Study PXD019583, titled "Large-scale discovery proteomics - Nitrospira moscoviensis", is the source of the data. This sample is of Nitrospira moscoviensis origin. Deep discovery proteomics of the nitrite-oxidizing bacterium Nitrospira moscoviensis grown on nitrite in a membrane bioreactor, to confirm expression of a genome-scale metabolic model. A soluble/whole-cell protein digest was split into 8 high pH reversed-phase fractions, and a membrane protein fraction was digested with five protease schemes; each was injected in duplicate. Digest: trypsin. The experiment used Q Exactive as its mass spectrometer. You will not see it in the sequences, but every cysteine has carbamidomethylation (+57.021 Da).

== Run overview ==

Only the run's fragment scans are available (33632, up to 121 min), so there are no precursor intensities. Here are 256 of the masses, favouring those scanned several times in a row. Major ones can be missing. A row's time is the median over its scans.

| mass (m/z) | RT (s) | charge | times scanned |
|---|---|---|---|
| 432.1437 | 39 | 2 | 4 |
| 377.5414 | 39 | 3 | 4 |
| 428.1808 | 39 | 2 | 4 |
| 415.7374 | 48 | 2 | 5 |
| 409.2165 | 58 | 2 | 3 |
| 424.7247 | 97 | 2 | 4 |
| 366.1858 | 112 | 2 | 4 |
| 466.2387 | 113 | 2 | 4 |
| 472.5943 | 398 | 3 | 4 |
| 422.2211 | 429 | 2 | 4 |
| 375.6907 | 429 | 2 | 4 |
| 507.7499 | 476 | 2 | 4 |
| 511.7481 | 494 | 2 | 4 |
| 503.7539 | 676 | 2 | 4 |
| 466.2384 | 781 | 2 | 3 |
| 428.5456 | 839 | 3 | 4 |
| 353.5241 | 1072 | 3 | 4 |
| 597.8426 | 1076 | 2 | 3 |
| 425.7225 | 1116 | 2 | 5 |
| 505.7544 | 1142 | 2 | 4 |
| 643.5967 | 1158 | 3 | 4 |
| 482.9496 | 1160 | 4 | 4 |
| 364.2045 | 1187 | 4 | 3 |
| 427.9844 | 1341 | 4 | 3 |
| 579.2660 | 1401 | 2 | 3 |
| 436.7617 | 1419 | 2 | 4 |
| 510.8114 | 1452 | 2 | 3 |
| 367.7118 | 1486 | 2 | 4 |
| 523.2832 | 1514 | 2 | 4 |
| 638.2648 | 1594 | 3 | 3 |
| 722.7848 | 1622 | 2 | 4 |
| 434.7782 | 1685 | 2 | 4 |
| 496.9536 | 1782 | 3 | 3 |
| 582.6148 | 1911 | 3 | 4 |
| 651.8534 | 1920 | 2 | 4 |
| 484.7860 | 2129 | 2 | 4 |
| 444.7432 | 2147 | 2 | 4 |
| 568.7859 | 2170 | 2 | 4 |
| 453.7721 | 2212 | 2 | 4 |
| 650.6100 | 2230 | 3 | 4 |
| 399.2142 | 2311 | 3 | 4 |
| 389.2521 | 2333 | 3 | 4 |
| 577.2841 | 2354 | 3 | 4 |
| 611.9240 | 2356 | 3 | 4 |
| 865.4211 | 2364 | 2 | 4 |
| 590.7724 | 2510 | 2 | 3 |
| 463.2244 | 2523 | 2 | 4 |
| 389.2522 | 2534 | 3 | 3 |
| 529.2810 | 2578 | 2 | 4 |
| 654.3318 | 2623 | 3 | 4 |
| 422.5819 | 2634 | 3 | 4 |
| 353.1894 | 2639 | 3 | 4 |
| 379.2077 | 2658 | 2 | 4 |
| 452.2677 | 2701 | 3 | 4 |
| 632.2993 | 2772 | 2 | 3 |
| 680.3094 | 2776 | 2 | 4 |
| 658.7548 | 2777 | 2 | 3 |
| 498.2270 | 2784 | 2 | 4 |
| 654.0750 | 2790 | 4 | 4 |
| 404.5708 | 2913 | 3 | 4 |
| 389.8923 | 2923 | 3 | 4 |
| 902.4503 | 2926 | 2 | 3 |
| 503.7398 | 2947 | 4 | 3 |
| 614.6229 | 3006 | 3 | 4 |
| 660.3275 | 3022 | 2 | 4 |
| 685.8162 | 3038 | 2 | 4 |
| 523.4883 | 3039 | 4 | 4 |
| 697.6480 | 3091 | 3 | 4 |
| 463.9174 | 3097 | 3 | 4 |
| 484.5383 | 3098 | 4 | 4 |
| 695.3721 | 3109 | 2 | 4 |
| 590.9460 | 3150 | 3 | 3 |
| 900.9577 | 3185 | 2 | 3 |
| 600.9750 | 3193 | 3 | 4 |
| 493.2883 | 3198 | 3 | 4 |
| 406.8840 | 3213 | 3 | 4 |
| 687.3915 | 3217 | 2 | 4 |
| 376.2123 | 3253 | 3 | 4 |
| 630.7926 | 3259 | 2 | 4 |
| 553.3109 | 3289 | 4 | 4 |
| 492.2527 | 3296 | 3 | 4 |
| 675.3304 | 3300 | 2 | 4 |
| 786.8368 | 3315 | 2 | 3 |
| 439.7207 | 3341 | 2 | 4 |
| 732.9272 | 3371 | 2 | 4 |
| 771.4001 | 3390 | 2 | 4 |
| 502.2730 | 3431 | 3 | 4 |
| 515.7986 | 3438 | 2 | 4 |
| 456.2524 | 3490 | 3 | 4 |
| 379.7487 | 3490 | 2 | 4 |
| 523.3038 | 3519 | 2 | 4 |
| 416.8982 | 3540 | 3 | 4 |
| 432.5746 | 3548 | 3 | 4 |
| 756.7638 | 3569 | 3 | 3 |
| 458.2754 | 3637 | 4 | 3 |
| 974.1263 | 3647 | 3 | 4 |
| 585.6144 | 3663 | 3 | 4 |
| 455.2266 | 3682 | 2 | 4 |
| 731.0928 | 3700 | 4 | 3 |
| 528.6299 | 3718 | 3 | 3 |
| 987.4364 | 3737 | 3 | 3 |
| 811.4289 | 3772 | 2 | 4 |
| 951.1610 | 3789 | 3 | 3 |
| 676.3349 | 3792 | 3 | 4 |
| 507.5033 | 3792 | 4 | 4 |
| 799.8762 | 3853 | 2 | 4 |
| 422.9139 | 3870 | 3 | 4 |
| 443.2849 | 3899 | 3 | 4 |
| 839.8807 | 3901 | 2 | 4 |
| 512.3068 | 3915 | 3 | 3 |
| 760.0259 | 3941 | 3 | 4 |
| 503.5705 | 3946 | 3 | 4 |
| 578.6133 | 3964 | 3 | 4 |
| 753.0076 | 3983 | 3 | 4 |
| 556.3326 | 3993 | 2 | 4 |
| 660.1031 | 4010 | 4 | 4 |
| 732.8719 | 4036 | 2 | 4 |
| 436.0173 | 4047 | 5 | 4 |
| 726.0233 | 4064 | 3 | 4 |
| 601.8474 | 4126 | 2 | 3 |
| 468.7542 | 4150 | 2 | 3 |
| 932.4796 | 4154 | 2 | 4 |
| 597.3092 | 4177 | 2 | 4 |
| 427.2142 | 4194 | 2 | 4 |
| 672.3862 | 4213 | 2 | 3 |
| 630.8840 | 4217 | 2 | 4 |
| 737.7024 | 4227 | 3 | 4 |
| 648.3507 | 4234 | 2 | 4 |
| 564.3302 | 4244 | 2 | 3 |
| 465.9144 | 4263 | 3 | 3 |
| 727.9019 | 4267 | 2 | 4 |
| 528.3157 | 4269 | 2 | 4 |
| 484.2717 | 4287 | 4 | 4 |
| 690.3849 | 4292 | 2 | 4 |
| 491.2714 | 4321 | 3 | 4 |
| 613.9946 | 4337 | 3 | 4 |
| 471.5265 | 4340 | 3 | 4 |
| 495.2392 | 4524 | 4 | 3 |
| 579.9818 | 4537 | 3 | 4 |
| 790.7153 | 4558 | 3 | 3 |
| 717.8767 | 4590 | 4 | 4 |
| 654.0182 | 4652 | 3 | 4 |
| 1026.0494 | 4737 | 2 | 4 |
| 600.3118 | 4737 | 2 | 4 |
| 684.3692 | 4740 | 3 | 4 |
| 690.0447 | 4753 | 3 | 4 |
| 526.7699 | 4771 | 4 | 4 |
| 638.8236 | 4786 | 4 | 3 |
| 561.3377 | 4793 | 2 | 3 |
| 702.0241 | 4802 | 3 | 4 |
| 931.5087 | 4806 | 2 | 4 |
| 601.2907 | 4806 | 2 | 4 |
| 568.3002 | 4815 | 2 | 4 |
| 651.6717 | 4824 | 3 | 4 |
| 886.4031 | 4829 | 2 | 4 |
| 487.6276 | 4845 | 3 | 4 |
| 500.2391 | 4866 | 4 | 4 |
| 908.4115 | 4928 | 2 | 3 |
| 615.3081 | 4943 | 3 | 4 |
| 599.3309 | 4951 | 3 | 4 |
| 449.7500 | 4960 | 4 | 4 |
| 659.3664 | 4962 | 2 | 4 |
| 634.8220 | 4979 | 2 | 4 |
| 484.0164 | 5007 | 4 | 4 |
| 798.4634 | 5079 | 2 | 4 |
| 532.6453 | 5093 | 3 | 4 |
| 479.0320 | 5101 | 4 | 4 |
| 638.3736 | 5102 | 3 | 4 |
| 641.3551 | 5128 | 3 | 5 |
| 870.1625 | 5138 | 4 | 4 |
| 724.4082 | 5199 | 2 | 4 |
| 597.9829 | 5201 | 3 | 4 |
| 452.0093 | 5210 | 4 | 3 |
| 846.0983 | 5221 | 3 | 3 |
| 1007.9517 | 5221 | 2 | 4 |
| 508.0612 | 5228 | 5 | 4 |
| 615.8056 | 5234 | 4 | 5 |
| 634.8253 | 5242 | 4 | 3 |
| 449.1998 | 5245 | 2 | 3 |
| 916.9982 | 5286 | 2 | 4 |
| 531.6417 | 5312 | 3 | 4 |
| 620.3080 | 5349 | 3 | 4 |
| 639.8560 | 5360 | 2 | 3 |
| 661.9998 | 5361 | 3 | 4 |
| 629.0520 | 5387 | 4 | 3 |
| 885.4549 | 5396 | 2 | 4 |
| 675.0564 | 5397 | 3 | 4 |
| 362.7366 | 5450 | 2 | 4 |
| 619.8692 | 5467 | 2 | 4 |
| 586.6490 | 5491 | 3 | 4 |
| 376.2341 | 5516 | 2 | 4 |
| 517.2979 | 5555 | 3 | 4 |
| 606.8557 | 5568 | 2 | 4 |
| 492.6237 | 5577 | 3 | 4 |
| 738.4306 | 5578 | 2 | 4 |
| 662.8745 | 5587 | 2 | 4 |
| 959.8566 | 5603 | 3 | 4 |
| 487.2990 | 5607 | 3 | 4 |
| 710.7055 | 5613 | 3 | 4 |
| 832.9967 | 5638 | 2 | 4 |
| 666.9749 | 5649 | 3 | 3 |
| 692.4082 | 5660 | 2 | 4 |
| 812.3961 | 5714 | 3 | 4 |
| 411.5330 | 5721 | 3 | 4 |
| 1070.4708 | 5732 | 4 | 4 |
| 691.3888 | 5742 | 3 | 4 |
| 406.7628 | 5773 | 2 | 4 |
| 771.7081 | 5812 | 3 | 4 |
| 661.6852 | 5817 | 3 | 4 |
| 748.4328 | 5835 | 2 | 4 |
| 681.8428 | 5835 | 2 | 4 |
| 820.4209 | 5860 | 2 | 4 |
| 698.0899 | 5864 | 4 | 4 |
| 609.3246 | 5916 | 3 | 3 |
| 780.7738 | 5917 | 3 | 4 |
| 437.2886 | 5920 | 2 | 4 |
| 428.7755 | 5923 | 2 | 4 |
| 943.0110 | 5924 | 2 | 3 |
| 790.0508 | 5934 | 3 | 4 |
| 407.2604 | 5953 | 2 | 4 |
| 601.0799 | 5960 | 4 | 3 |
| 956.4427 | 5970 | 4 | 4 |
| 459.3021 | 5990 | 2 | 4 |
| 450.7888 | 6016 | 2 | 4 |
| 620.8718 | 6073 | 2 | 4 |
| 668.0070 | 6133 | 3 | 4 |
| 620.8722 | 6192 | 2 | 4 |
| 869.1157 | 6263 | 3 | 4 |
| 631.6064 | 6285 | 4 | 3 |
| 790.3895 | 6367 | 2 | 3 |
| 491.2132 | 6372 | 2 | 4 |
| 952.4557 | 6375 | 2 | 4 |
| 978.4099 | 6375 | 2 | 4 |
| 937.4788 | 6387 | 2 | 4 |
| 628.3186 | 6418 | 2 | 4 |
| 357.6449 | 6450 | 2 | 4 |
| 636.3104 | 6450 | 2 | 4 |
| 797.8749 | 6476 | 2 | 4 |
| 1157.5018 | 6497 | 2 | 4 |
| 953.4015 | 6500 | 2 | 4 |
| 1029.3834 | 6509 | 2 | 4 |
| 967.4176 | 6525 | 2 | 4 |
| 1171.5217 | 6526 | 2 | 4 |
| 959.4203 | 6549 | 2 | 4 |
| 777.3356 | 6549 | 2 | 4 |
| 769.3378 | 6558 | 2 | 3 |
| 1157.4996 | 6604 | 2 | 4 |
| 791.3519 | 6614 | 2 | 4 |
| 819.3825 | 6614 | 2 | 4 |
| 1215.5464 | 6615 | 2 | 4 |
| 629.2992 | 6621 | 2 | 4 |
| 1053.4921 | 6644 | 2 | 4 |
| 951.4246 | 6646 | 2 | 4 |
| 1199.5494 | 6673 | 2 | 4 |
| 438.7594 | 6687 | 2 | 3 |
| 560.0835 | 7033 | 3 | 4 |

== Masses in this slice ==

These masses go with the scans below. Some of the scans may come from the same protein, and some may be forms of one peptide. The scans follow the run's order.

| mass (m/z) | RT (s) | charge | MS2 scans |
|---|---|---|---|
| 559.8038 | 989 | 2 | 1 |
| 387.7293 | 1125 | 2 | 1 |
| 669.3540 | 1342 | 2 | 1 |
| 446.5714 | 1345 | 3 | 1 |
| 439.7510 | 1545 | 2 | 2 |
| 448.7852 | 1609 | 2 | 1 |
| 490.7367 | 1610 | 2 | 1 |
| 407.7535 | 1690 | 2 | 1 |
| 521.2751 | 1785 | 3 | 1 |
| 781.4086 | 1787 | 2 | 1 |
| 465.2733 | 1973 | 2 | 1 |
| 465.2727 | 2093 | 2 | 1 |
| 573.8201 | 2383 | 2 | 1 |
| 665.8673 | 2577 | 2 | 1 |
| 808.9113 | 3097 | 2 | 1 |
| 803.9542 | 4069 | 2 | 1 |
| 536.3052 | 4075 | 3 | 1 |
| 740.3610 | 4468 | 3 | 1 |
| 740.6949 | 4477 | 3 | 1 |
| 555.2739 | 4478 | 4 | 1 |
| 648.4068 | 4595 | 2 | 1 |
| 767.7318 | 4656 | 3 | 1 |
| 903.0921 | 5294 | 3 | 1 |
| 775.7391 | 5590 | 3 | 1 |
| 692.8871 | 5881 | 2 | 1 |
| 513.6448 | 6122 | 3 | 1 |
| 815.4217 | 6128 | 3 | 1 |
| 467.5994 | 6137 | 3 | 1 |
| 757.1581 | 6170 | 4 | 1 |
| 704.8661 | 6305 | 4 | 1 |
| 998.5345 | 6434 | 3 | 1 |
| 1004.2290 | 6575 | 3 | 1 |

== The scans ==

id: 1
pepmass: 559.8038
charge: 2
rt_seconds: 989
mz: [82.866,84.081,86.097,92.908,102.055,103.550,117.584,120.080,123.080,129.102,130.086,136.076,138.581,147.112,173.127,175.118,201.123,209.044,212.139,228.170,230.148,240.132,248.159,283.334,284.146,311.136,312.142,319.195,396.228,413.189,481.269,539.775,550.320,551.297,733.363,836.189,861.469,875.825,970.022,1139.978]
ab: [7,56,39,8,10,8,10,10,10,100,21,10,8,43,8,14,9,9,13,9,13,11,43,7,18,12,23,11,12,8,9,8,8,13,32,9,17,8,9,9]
Peak identities: y1 +K (147.112), y2 +T (248.159), y3 +A (319.195), y7 (733.363), y8 +K (861.469), y1-H2O (129.102), y1-NH3 (130.086), b3-H2O (240.132), a3 (230.148), prec-NH3(2+) (551.297), immonium K-NH3 (84.081), immonium E (102.055)
Likeliest peptide: GTVKDAVEATK
Certainty: very high

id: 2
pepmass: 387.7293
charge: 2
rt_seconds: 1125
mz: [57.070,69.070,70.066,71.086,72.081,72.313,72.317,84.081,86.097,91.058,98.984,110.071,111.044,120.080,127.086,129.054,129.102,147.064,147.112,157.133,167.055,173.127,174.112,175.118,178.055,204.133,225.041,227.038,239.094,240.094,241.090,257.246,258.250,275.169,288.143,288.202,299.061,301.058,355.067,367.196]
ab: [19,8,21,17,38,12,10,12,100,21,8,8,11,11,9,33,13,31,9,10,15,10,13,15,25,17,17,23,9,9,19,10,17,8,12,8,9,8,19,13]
Peak identities: y1 +K (147.112), y2 +Q (275.169), y1-H2O (129.102), a2 (157.133), immonium K-NH3 (84.081), immonium L/I (86.097)
Likeliest peptide: IAAMIQK
Certainty: moderate

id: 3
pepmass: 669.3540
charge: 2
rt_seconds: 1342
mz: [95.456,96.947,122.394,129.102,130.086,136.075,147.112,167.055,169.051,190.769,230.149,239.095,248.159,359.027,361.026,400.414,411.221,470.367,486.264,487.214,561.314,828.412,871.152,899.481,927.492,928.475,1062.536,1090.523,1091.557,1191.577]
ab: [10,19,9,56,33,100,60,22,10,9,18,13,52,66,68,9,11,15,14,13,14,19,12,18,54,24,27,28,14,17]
Peak identities: y1 +K (147.112), y2 +T (248.159), y3 +Y (411.221), y10(2+) (561.314), b4 (486.264), b8 (828.412), b9 +V (927.492), b11 +YT (1191.577), y1-H2O (129.102), y1-NH3 (130.086), y2-H2O (230.149), immonium Y (136.075)
Likeliest peptide: SELRPTGSVYTK
Certainty: very high

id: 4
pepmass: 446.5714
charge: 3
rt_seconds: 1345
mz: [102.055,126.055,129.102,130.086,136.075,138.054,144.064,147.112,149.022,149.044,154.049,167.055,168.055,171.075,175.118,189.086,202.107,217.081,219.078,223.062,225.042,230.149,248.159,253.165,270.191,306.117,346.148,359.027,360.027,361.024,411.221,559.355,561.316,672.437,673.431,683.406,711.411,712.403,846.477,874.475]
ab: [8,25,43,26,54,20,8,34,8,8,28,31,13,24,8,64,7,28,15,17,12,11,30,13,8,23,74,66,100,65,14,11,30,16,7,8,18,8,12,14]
Same neutral mass as scan 3, at another charge and at about the same time. The peaks in common include that scan's y1, y2, y3 and y10(2+).
Peak identities: y1 +K (147.112), y2 +T (248.159), y3 +Y (411.221), y10(2+) (561.316), b2 +SE (217.081), y1-H2O (129.102), y1-NH3 (130.086), y2-H2O (230.149), a2 (189.086), immonium E (102.055), immonium Y (136.075)
Likeliest peptide: SELRPTGSVYTK
Certainty: high

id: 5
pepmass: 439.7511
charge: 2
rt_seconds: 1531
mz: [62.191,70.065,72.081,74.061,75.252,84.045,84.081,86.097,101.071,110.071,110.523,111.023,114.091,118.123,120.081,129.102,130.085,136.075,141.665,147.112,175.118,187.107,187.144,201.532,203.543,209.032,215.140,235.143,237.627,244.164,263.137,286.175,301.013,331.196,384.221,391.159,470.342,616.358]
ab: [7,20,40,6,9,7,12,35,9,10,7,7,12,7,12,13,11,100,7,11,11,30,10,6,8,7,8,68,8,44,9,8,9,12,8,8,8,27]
Peak identities: y1 +K (147.112), y2 +P (244.164), y3 +S (331.196), y6 +TLA (616.358), b2 +YV (263.137), y1-H2O (129.102), y1-NH3 (130.085), y4-H2O (384.221), a2 (235.143), int TL-CO (187.144), int TL (215.140), int TLA (286.175), immonium P (70.065), immonium V (72.081), immonium T (74.061), immonium K-NH3 (84.081), immonium L/I (86.097), immonium Y (136.075)
Likeliest peptide: YVTLASPK
Certainty: very high

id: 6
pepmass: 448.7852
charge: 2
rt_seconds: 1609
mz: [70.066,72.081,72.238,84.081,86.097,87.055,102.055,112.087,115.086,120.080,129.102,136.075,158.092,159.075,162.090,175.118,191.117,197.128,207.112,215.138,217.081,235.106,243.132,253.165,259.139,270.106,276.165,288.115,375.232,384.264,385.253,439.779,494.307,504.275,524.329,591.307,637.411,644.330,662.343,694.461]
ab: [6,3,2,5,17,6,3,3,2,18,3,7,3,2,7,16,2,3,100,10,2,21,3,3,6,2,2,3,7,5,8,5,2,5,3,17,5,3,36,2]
Peak identities: y1 +R (175.118), y3 +PL (385.253), y6(2+) +LLR (384.264), b2 +EL (243.132), y1-NH3 (158.092), y4-NH3 (524.329), y5-NH3 (637.411), b4-H2O (494.307), a1 (102.055), a2 (215.138), prec-H2O(2+) (439.779), immonium P (70.066), immonium L/I (86.097), immonium R-NH3 (112.087)
Likeliest peptide: ELLRPLR
Certainty: low
Probably co-isolated: SFASEVTR, 2+, precursor 448.73. Ions: b2 (235.106), y2 (276.165), y3 (375.232), y4 (504.275), y5 (591.307), y6 (662.343)

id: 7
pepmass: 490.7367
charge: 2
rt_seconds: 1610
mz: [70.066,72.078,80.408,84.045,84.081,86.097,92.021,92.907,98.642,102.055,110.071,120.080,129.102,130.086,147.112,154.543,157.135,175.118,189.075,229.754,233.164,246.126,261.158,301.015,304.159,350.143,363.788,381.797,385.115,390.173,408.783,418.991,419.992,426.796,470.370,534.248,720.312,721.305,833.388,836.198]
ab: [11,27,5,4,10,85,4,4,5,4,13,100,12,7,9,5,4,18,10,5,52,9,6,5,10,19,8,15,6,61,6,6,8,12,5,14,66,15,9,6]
Peak identities: y1 +R (175.118), y2 +E (304.159), y4 +TE (534.248), y6 +GE (720.312), y7 +L (833.388), b2 +FL (261.158), a2 (233.164), immonium E-H2O (84.045), immonium L/I (86.097), immonium E (102.055), immonium F (120.080)
Likeliest peptide: FLGETEER
Certainty: very high

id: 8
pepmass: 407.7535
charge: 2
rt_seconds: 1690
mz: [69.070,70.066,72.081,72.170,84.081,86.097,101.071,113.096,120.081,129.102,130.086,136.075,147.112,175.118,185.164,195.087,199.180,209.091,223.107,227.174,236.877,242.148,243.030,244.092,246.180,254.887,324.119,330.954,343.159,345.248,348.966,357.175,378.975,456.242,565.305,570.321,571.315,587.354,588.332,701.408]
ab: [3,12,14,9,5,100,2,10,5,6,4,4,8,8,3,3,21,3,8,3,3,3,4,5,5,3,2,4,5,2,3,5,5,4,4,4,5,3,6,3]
Peak identities: y1 +K (147.112), y2 +V (246.180), y3 +V (345.248), y5 +QD (588.332), b2 +IL (227.174), y1-H2O (129.102), y1-NH3 (130.086), y5-H2O (570.321), a2 (199.180), int LQ (242.148), int QD (244.092), int QDV (343.159), int LQD (357.175), int LQDV (456.242), immonium V (72.081), immonium K-NH3 (84.081), immonium L/I (86.097), immonium Q (101.071)
Likeliest peptide: ILQDVVK
Certainty: very high

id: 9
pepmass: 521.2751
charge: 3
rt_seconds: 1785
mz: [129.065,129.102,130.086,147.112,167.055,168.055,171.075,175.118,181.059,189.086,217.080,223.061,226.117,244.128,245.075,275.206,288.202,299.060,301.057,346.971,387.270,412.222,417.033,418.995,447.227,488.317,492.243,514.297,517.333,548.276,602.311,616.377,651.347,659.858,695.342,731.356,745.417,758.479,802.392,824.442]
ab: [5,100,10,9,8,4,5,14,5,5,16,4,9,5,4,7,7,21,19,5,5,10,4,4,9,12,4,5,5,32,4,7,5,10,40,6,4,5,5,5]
Peak identities: y1 +R (175.118), y2 +L (288.202), y3 +V (387.270), y4 +T (488.317), y5 +Q (616.377), y6 +E (745.417), b5 (514.297)
Likeliest peptide: TKGNLTSDEQTVLR
Certainty: high
Probably co-isolated: KTGVSEEALQEIKK, 3+, precursor 520.62. Ions: y1 (147.112), y2 (275.206), y4 (517.333), b6 (602.311), b7 (731.356), b8 (802.392)

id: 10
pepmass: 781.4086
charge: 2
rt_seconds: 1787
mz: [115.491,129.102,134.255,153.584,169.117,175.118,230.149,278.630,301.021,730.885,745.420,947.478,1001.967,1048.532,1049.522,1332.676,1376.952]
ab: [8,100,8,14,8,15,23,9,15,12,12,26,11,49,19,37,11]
Peak identities: y1 +R (175.118), y6 (745.420), y8 +SD (947.478), y9 +T (1048.532), y12 +GNL (1332.676), y13(2+) +K (730.885), b2 +TK (230.149)
Likeliest peptide: TKGNLTSDEQTVLR
Certainty: high

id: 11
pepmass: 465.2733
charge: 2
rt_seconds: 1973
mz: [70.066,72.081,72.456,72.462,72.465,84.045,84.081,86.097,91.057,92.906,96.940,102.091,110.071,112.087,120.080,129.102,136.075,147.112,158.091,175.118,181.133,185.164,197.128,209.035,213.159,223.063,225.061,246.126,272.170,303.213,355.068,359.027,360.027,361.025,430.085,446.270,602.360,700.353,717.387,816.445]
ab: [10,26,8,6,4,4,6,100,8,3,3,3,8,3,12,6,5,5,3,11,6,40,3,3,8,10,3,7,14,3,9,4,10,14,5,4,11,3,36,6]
Peak identities: y1 +R (175.118), y4 +TGL (446.270), y6 +GV (602.360), y7 +D (717.387), b2 +IV (213.159), y1-NH3 (158.091), y7-NH3 (700.353), a2 (185.164), immonium V (72.081), immonium L/I (86.097), immonium R-NH3 (112.087)
Likeliest peptide: IVDGVTGLR
Certainty: very high

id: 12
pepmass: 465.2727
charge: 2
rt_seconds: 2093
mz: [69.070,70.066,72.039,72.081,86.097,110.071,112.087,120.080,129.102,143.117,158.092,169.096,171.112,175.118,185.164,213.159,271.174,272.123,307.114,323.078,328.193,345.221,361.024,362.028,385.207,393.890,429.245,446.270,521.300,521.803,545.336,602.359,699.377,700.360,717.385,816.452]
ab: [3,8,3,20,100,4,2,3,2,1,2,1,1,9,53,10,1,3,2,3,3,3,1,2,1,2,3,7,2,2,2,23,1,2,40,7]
The same precursor as scan 11, but 2 min later. Shared peaks include that scan's b2, y1, y4, y6 and y7.
Peak identities: y1 +R (175.118), y3 +GL (345.221), y4 +T (446.270), y5 +V (545.336), y6 +G (602.359), y7 +D (717.385), y8 +V (816.452), b2 +IV (213.159), b4 +DG (385.207), y1-NH3 (158.092), y2-NH3 (271.174), y3-NH3 (328.193), y4-NH3 (429.245), y7-H2O (699.377), y7-NH3 (700.360), a2 (185.164), int GL-CO (143.117), int GL (171.112), int VDG (272.123), immonium V (72.081), immonium L/I (86.097), immonium R-NH3 (112.087)
Likeliest peptide: IVDGVTGLR
Certainty: very high

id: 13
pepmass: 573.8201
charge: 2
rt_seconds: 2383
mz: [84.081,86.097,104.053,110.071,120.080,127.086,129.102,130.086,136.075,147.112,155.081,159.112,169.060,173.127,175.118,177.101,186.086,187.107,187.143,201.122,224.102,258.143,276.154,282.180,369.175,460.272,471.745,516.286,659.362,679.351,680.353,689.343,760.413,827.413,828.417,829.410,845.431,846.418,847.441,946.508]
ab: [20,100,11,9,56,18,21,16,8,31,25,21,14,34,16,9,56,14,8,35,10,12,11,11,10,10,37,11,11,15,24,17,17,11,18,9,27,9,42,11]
Peak identities: y1 +K (147.112), y4 +DVV (460.272), y6 +AQ (659.362), y7 +T (760.413), y8 +S (847.441), y9 +V (946.508), b2 +LS (201.122), y1-H2O (129.102), y1-NH3 (130.086), b3-H2O (282.180), a2 (173.127), immonium K-NH3 (84.081), immonium L/I (86.097)
Likeliest peptide: LSVSTAQDVVK
Certainty: very high

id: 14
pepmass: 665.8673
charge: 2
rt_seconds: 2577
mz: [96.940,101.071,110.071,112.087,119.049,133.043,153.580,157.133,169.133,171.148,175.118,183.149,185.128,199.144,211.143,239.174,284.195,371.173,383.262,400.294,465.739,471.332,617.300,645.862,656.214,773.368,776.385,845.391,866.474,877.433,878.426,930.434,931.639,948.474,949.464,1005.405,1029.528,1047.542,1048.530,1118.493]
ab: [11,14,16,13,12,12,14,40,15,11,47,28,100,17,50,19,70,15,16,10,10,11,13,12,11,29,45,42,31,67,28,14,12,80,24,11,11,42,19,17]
Peak identities: y1 +R (175.118), y8 (776.385), y9 +T (877.433), y10 +A (948.474), y11 +V (1047.542), b2 +AL (185.128), b3 +V (284.195), b4 +V (383.262), y10-H2O(2+) (465.739), y11-H2O (1029.528), a2 (157.133), int VV-CO (171.148), int VV (199.144), immonium R-NH3 (112.087)
Likeliest peptide: ALVVATGSGTELGR
Certainty: high

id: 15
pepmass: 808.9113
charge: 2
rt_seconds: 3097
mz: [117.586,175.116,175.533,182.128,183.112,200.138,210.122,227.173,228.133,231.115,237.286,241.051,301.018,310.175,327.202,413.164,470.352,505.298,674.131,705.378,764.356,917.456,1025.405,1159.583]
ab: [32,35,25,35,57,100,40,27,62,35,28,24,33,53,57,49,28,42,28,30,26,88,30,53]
Peak identities: y5 (505.298), y7 +AE (705.378), y9 +PD (917.456), y11 +LE (1159.583), b2 +QV (228.133), b3 +V (327.202), b2-H2O (210.122), b3-NH3 (310.175), a2 (200.138), int VM (231.115), int EPDA (413.164)
Likeliest peptide: QVVMLEPDAESTAVK
Certainty: high

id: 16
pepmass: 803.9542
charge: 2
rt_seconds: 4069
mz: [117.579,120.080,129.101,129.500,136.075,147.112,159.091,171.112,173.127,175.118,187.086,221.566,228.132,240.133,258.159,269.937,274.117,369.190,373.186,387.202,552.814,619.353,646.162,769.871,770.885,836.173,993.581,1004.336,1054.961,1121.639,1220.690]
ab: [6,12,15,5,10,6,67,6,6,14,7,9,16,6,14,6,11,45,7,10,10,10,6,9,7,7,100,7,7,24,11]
Peak identities: y1 +R (175.118), y9 (993.581), y10 +Q (1121.639), b3 +LSW (387.202), y10-NH3(2+) (552.814), b3-H2O (369.190), a2 (173.127), int VQ (228.132), int SW (274.117), int SWV (373.186), int PASIHL (619.353), immonium W (159.091)
Likeliest peptide: LSWVQPASIHLTVR
Certainty: high

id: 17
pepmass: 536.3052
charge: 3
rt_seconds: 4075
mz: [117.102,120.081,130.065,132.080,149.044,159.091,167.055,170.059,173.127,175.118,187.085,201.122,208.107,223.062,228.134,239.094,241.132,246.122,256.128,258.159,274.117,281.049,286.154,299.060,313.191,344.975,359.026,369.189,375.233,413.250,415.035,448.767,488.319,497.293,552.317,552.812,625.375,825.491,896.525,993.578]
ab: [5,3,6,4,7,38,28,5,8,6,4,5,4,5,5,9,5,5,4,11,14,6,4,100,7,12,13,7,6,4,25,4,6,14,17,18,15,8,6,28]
Peak identities: y1 +R (175.118), y3 +TV (375.233), y4 +L (488.319), y5 +H (625.375), y5(2+) (313.191), y7 +SI (825.491), y7(2+) (413.250), y8 +A (896.525), y8(2+) (448.767), y9 +P (993.578), y9(2+) (497.293), b2 +LS (201.122), y10-H2O(2+) (552.317), y10-NH3(2+) (552.812), b3-H2O (369.189), a2 (173.127), int VQ (228.134), int SW-CO (246.122), int PAS (256.128), int WV-CO (258.159), int SW (274.117), int WV (286.154), immonium W (159.091)
Likeliest peptide: LSWVQPASIHLTVR
Certainty: very high

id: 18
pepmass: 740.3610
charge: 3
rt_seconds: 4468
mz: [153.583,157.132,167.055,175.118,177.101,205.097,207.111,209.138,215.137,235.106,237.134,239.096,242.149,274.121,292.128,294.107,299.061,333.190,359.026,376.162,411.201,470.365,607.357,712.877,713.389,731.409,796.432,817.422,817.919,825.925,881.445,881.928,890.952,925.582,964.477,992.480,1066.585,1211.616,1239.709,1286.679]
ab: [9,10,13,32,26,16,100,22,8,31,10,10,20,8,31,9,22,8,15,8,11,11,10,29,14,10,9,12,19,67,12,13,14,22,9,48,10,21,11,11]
Peak identities: y1 +R (175.118), y5 (607.357), y10 (1211.616), y12(2+) +GR (712.877), y14(2+) +PE (825.925), y17(2+) +GFE (992.480), b2 +SF (235.106), b3 +G (292.128), y15-H2O(2+) (881.445), y15-NH3(2+) (881.928), b3-H2O (274.121), a2 (207.111), int FG-CO (177.101), int FG (205.097), int TL (215.137)
Likeliest peptide: SFGFEPEGRPWSPHFTLAR via the M+1 peak
Certainty: high

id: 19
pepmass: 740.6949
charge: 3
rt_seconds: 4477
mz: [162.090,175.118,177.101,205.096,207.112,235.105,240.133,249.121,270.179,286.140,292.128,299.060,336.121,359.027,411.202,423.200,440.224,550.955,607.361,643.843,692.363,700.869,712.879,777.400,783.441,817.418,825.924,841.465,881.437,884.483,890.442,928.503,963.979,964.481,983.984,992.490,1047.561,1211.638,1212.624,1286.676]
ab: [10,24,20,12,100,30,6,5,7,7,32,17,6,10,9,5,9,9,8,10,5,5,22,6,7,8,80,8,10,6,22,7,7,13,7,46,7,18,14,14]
Peak identities: y1 +R (175.118), y5 (607.361), y7 +PH (841.465), y8 +S (928.503), y10 +PW (1211.638), y12(2+) +GR (712.879), y13(2+) +E (777.400), y14(2+) +P (825.924), y15(2+) +E (890.442), y16(2+) +F (963.979), y17(2+) +G (992.490), b2 +SF (235.105), b3 +G (292.128), y14-NH3(2+) (817.418), y15-H2O(2+) (881.437), y17-NH3(2+) (983.984), a2 (207.112), int FG-CO (177.101), int FG (205.096), int FT (249.121), int PEGR (440.224), y16(2+) 13C (964.481)
Likeliest peptide: SFGFEPEGRPWSPHFTLAR via the M+2 peak
Certainty: very high

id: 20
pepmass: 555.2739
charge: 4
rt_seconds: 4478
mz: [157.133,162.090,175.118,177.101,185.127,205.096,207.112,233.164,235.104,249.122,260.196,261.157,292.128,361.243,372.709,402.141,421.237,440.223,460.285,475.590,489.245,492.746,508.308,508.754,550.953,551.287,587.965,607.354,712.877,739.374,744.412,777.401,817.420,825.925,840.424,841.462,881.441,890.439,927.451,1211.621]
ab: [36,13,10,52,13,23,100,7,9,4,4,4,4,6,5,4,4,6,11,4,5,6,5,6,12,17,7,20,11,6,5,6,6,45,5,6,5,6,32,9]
Peak identities: y1 +R (175.118), y4 +TLA (460.285), y5 +F (607.354), y6 +H (744.412), y6(2+) (372.709), y7 +P (841.462), y7(2+) (421.237), y10 +PWS (1211.621), y12(2+) +GR (712.877), y12(3+) (475.590), y13(2+) +E (777.401), y14(2+) +P (825.925), y14(3+) (550.953), y15(2+) +E (890.439), b2 +SF (235.104), b3 +G (292.128), y14-NH3(2+) (817.420), y15-H2O(2+) (881.441), a2 (207.112), int LA-CO (157.133), int FG-CO (177.101), int LA (185.127), int FG (205.096), int FT (249.122), int PEGR (440.223), y14(3+) 13C (551.287)
Likeliest peptide: SFGFEPEGRPWSPHFTLAR
Certainty: very high

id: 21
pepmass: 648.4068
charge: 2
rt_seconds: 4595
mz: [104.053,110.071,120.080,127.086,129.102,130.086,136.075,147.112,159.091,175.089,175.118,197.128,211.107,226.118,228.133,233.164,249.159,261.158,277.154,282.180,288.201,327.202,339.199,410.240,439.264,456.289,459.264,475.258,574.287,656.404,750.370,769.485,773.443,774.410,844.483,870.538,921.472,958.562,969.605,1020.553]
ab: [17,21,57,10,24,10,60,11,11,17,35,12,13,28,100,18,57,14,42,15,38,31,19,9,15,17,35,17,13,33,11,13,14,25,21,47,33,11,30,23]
Peak identities: y1 +R (175.118), y2 +L (288.201), y4 +PA (456.289), y6 +TV (656.404), y7 +L (769.485), y8 +T (870.538), y9 +V (969.605), b2 +LN (228.133), b3 +V (327.202), y4-NH3 (439.264), b2-NH3 (211.107), int PAL (282.180)
Likeliest peptide: LNVVTLTVPALR
Certainty: high

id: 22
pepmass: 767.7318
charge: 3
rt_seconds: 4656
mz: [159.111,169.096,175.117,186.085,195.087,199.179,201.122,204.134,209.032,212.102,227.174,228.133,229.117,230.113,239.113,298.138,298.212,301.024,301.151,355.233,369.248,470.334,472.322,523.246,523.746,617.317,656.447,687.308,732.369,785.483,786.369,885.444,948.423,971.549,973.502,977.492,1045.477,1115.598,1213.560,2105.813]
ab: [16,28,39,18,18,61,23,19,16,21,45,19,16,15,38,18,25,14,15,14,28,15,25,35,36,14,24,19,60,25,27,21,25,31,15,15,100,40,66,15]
Peak identities: y1 +R (175.117), y4 +ALL (472.322), y6 +AL (656.447), y7 +E (785.483), y9 +GE (971.549), y11 +GS (1115.598), b6 (687.308), b7 +V (786.369), b8 +V (885.444), y19-NH3(2+) (977.492), int TAG-H2O (212.102), int TAG (230.113), int LAL (298.212), int QTA (301.151), int ALAL (369.248)
Likeliest peptide: LTDHGYVVQTAGSGEEALALLR via the M+1 peak
Certainty: high

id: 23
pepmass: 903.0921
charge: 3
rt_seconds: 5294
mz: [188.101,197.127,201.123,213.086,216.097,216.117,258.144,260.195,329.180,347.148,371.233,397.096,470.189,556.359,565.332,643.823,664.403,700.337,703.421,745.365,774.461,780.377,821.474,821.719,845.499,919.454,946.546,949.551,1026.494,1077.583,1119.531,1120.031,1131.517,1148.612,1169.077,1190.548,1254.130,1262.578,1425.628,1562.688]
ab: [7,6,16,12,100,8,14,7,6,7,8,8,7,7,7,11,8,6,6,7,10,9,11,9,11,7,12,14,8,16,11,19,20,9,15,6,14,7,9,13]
Peak identities: y2 +LK (260.195), y7 (919.454), y9 +PD (1131.517), y10 +M (1262.578), y11 +Y (1425.628), y12 +H (1562.688), b2 +TN (216.097), b3 +L (329.180), y3-H2O (371.233), a2 (188.101), int TV (201.123), int PD (213.086), int GTV (258.144), int PDQE (470.189)
Likeliest peptide: TNLPDFGTVTVHYMPDQECLELK
Certainty: high

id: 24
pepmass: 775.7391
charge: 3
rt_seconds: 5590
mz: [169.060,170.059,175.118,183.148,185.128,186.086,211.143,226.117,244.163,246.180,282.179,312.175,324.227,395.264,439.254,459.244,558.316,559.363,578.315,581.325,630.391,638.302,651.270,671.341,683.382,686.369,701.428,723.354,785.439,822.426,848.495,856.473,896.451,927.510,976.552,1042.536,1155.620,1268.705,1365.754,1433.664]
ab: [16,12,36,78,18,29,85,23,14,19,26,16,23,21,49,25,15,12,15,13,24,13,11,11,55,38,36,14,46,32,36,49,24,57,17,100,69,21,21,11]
Peak identities: y1 +R (175.118), y6 (630.391), y7 +A (701.428), y8 +F (848.495), y10 +GA (976.552), b2 +AI (185.128), b6 (723.354), b7 +V (822.426)
Likeliest peptide: AICLQHVPFEGPGAFAASLALR
Certainty: high

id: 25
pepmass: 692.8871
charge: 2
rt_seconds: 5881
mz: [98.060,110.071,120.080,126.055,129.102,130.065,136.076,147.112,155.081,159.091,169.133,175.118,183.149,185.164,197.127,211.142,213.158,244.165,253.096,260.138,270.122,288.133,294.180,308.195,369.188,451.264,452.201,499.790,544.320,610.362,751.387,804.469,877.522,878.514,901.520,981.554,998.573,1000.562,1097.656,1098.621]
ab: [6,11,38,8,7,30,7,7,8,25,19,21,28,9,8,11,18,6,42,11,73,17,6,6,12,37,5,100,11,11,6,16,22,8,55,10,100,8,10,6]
Peak identities: y1 +R (175.118), y5 (544.320), y7 +IF (804.469), y8 +P (901.520), y8(2+) (451.264), y9 +P (998.573), y9(2+) (499.790), b2 +WT (288.133), y9-NH3 (981.554), b2-H2O (270.122), b3-H2O (369.188), a2 (260.138), int VP-CO (169.133), int PI-CO (183.149), int VP (197.127), int PI (211.142), int VPP (294.180), int PPI (308.195), immonium F (120.080), immonium W (159.091)
Likeliest peptide: WTVPPIFNALAR
Certainty: very high

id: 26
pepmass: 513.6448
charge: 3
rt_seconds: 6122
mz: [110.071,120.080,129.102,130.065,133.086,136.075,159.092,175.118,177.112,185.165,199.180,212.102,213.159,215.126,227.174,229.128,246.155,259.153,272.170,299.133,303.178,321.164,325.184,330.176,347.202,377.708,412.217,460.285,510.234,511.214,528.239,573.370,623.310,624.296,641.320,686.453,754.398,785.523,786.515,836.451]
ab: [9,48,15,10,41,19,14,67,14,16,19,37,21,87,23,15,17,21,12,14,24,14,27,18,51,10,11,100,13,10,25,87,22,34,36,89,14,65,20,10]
Peak identities: y1 +R (175.118), y2 +A (246.155), y3 +T (347.202), y4 +L (460.285), y5 +L (573.370), y6 +I (686.453), y7 +V (785.523), b5 (528.239), b6 +L (641.320), b7 +L (754.398), y2-NH3 (229.128), y3-NH3 (330.176), b2-H2O (212.102), b3-H2O (299.133), b5-H2O (510.234), b5-NH3 (511.214), b6-H2O (623.310), b6-NH3 (624.296), b8-NH3 (836.451), int LV-CO (185.165), int LL-CO (199.180), int LV (213.159), int LL (227.174), int PNL (325.184), int SPNL (412.217)
Likeliest peptide: QTSPNLLVILLTAR
Certainty: very high

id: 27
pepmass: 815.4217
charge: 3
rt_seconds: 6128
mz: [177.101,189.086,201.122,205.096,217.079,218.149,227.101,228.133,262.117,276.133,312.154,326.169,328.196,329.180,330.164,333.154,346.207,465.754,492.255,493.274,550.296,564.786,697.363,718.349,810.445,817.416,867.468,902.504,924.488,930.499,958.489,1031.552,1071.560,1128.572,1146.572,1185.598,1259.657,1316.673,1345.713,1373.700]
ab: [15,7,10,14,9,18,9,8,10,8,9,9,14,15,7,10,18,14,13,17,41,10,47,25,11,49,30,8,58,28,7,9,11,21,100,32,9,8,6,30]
Peak identities: y2 +AK (218.149), y3 +Q (346.207), y4 +F (493.274), y5 +G (550.296), y6 +F (697.363), y7 +L (810.445), y8 +G (867.468), y9 +G (924.488), y10 +F (1071.560), y11 +G (1128.572), y12 +G (1185.598), b2 +ST (189.086), b4 +FR (492.255), b6 +PE (718.349), b7 +V (817.416), b8 +L (930.499), b8(2+) (465.754), b9 +T (1031.552), b10 +D (1146.572), b11 +L (1259.657), b12 +G (1316.673), b13 +G (1373.700), y2-NH3 (201.122), y3-H2O (328.196), y3-NH3 (329.180), a8 (902.504), a13 (1345.713), int GF-CO (177.101), int GF (205.096), int TD (217.079), int PE (227.101), int LGG (228.133), int GGF (262.117), int FQ (276.133), int LTD-H2O (312.154), int PEV (326.169), int LTD (330.164), int GFQ (333.154)
Likeliest peptide: STFRPEVLTDLGGFGGLFGFQAK
Certainty: very high

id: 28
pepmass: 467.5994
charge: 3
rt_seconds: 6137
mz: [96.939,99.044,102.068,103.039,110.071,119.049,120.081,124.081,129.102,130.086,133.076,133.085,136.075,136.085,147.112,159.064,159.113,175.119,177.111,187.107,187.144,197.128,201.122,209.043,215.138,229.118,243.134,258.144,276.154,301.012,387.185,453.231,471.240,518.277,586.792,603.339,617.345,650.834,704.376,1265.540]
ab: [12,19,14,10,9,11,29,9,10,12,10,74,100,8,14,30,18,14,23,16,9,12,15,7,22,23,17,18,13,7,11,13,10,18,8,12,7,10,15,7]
Peak identities: y1 +K (147.112), y2 +E (276.154), y4 +LE (518.277), y5 +V (617.345), y6 +S (704.376), b2 +EI (243.134), b4 +ID (471.240), y1-H2O (129.102), y1-NH3 (130.086), y2-H2O (258.144), y3-H2O (387.185), b4-H2O (453.231), a2 (215.138)
Likeliest peptide: EIIDLLSVLEEK
Certainty: very high

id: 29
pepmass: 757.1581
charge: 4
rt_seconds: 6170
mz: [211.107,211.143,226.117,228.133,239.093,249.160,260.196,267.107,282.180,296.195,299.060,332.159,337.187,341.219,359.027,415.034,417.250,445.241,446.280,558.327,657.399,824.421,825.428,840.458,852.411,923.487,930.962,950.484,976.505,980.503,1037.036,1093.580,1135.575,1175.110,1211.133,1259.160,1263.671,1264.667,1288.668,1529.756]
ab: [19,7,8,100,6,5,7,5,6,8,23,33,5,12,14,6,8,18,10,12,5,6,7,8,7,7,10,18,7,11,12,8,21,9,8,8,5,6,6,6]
Peak identities: y2 +IK (260.196), y3 +W (446.280), y6 +NTY (824.421), y7 +V (923.487), y9 +PD (1135.575), y10 +K (1263.671), y12 +HE (1529.756), y15(2+) +SLM (930.962), y16(2+) +V (980.503), y17(2+) +L (1037.036), y18(2+) +L (1093.580), y19(2+) +Y (1175.110), y21(2+) +PA (1259.160), b2 +IN (228.133), b3 +L (341.219), b8 (840.458), b2-NH3 (211.107), int LP (211.143), int HE (267.107), int LPA (282.180), int PAY (332.159), int PAPA (337.187), int PAYL (445.241), int PAYLL (558.327), y10 13C (1264.667)
Likeliest peptide: INLPAPAYLLVSLMHEKPDVNTYWIK
Certainty: very high

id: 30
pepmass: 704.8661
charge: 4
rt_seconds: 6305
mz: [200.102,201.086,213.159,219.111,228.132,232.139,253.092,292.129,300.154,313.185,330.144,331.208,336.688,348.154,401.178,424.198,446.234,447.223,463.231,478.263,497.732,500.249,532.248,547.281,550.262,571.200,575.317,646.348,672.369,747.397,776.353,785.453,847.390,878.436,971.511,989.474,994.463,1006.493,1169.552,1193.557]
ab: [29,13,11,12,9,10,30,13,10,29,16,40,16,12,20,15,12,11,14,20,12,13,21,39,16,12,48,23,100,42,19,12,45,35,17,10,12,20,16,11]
Peak identities: y4 (478.263), y5 +P (575.317), y6 +P (672.369), y6(2+) (336.688), y7 +L (785.453), y9 +AD (971.511), b2 +HD (253.092), b4 +PI (463.231), b5 +S (550.262), b7 +PE (776.353), b8 +A (847.390), b8(2+) (424.198), b9 +F (994.463), b9(2+) (497.732), b11 +AQ (1193.557), y14-NH3(2+) (747.397), b5-H2O (532.248), int AQ (200.102), int EA (201.086), int LV (213.159), int AF (219.111), int VQ (228.132), int IAD (300.154), int AQL (313.185), int EAF-H2O (330.144), int EAF (348.154)
Likeliest peptide: HDPISPEAFAQLVQQAIADLPPPYAK
Certainty: high

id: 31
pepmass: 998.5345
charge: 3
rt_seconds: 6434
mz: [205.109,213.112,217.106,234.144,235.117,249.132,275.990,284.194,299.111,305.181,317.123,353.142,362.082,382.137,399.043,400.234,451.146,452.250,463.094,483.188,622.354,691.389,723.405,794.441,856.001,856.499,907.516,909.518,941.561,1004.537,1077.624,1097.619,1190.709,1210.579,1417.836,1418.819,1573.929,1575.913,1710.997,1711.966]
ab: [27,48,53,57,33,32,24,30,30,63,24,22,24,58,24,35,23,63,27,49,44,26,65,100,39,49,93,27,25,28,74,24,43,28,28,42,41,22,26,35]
Peak identities: y2 +SK (234.144), y3 +A (305.181), y4 +F (452.250), y6 +GL (622.354), y7 +T (723.405), y8 +A (794.441), y9 +L (907.516), y11 +GI (1077.624), y12 +L (1190.709), y15 +GGI (1417.836), y17 +GV (1573.929), y18 +H (1710.997), y18(2+) (856.001), y23(2+) (1097.619), b4 (483.188), int GIL (284.194), int GYDD (451.146), y18(2+) 13C (856.499)
Likeliest peptide: FGYDDSLDVVGIHGVGGILGILATGLFASK via the M+2 peak
Certainty: high

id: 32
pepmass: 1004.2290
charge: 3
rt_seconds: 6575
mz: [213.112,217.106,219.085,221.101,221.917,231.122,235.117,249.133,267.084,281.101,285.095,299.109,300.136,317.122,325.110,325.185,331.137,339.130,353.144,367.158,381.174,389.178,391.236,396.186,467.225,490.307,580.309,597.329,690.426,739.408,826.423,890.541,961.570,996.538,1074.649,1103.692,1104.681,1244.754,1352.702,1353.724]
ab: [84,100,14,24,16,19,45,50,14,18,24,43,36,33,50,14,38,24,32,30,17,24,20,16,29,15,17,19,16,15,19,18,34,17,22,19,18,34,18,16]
Peak identities: y3 +LMK (391.236), y4 +V (490.307), y6 +SL (690.426), y8 +VT (890.541), y9 +A (961.570), y10 +L (1074.649), y12 +GI (1244.754), b6 (597.329), b8 +AA (739.408), b9 +S (826.423), b11 +GI (996.538), b14 +LDQ (1352.702), b4-NH3 (396.186), b5-NH3 (467.225), b6-NH3 (580.309), int PMA (300.136)
Likeliest peptide: QVGQAIAASGILDQPMALGILAVTSLVLMK via the M+2 peak
Certainty: high

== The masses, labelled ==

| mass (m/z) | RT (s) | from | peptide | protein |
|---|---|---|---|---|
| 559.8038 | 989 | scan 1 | GTVKDAVEATK | Sigma-54 dependent transcriptional regulator (A0A0K2GG98) |
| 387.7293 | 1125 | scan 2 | IAAMIQK (uncertain) | yloB, if the peptide is right |
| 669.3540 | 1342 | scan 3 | SELRPTGSVYTK | RNA 2',3'-cyclic phosphodiesterase (A0A0K2GEC6) |
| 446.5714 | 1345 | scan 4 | SELRPTGSVYTK | RNA 2',3'-cyclic phosphodiesterase (A0A0K2GEC6) |
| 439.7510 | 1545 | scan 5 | YVTLASPK | DUF1844 domain-containing protein (A0A0K2GAC3) |
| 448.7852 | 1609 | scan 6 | ELLRPLR (uncertain) | UDP-glucose/GDP-mannose dehydrogenase family protein (A0A0K2GGL3), if the peptide is right |
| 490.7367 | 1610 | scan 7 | FLGETEER | RNA 2',3'-cyclic phosphodiesterase (A0A0K2GEC6) |
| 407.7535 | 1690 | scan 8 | ILQDVVK | queF |
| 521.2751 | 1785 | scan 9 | TKGNLTSDEQTVLR | DUF1844 domain-containing protein (A0A0K2GAC3) |
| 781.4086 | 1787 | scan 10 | TKGNLTSDEQTVLR | DUF1844 domain-containing protein (A0A0K2GAC3) |
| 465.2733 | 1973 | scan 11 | IVDGVTGLR | amtB |
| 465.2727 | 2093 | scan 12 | IVDGVTGLR | amtB |
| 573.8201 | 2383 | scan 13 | LSVSTAQDVVK | purM |
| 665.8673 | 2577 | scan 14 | ALVVATGSGTELGR | yloB |
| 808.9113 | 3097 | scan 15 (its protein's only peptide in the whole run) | QVVMLEPDAESTAVK | TonB C-terminal domain-containing protein (A0A0K2GJ92) (rests on one peptide) |
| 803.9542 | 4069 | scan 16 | LSWVQPASIHLTVR | RNA 2',3'-cyclic phosphodiesterase (A0A0K2GEC6) |
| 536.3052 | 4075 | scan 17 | LSWVQPASIHLTVR | RNA 2',3'-cyclic phosphodiesterase (A0A0K2GEC6) |
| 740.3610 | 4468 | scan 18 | SFGFEPEGRPWSPHFTLAR via the M+1 peak | RNA 2',3'-cyclic phosphodiesterase (A0A0K2GEC6) |
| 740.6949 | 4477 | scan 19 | SFGFEPEGRPWSPHFTLAR via the M+2 peak | RNA 2',3'-cyclic phosphodiesterase (A0A0K2GEC6) |
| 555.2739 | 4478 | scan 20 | SFGFEPEGRPWSPHFTLAR | RNA 2',3'-cyclic phosphodiesterase (A0A0K2GEC6) |
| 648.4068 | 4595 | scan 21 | LNVVTLTVPALR | Sigma-54 dependent transcriptional regulator (A0A0K2GG98) |
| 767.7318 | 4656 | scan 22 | LTDHGYVVQTAGSGEEALALLR via the M+1 peak | Sigma-54 dependent transcriptional regulator (A0A0K2GG98) |
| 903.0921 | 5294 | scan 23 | TNLPDFGTVTVHYMPDQECLELK | queF |
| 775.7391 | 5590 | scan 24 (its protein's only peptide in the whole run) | AICLQHVPFEGPGAFAASLALR | Glutamine amidotransferase (A0A0K2G8D1) (rests on one peptide) |
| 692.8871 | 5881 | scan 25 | WTVPPIFNALAR | purM |
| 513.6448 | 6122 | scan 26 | QTSPNLLVILLTAR | Sigma-54 dependent transcriptional regulator (A0A0K2GG98) |
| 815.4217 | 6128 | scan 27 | STFRPEVLTDLGGFGGLFGFQAK | purM |
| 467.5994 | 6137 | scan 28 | EIIDLLSVLEEK | DUF1844 domain-containing protein (A0A0K2GAC3) |
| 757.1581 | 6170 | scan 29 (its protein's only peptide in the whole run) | INLPAPAYLLVSLMHEKPDVNTYWIK | MPN domain-containing protein (A0A0K2GCZ1) (rests on one peptide) |
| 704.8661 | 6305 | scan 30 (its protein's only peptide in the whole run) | HDPISPEAFAQLVQQAIADLPPPYAK | Metallopeptidase family protein (A0A0K2GCK5) (rests on one peptide) |
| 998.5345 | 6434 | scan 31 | FGYDDSLDVVGIHGVGGILGILATGLFASK via the M+2 peak | amtB |
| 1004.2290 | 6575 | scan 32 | QVGQAIAASGILDQPMALGILAVTSLVLMK via the M+2 peak | RNA 2',3'-cyclic phosphodiesterase (A0A0K2GEC6) |

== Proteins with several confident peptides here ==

- Scans 1, 21, 22 and 26: 4 peptides of Sigma-54 dependent transcriptional regulator (NITMOv2_3257, A0A0K2GG98). These scans cover residues 22-43, 70-94 and 305-316 of its 467 residues.
- Scans 3, 4, 7, 16, 17, 18, 19, 20 and 32: 5 peptides of RNA 2',3'-cyclic phosphodiesterase (NITMOv2_2524, A0A0K2GEC6). These scans cover residues 39-60, 128-146 and 153-194 of its 204 residues.
- Scans 5, 9, 10 and 28: 3 peptides of DUF1844 domain-containing protein (NITMOv2_1111, A0A0K2GAC3). These scans cover residues 89-114 and 124-131 of its 131 residues.
- Scans 8 and 23: 2 peptides of NADPH-dependent 7-cyano-7-deazaguanine reductase (queF, A0A0K2G922). These scans cover residues 59-81 and 104-110 of its 138 residues.
- Scans 11, 12 and 31: 2 peptides of Ammonium transporter (amtB, A0A0K2G9S7). These scans cover residues 341-370 and 412-420 of its 441 residues.
- Scans 13, 25 and 27: 3 peptides of Phosphoribosylformylglycinamidine cyclo-ligase (purM, A0A0K2G9D1). These scans cover residues 27-49, 110-120 and 272-283 of its 345 residues.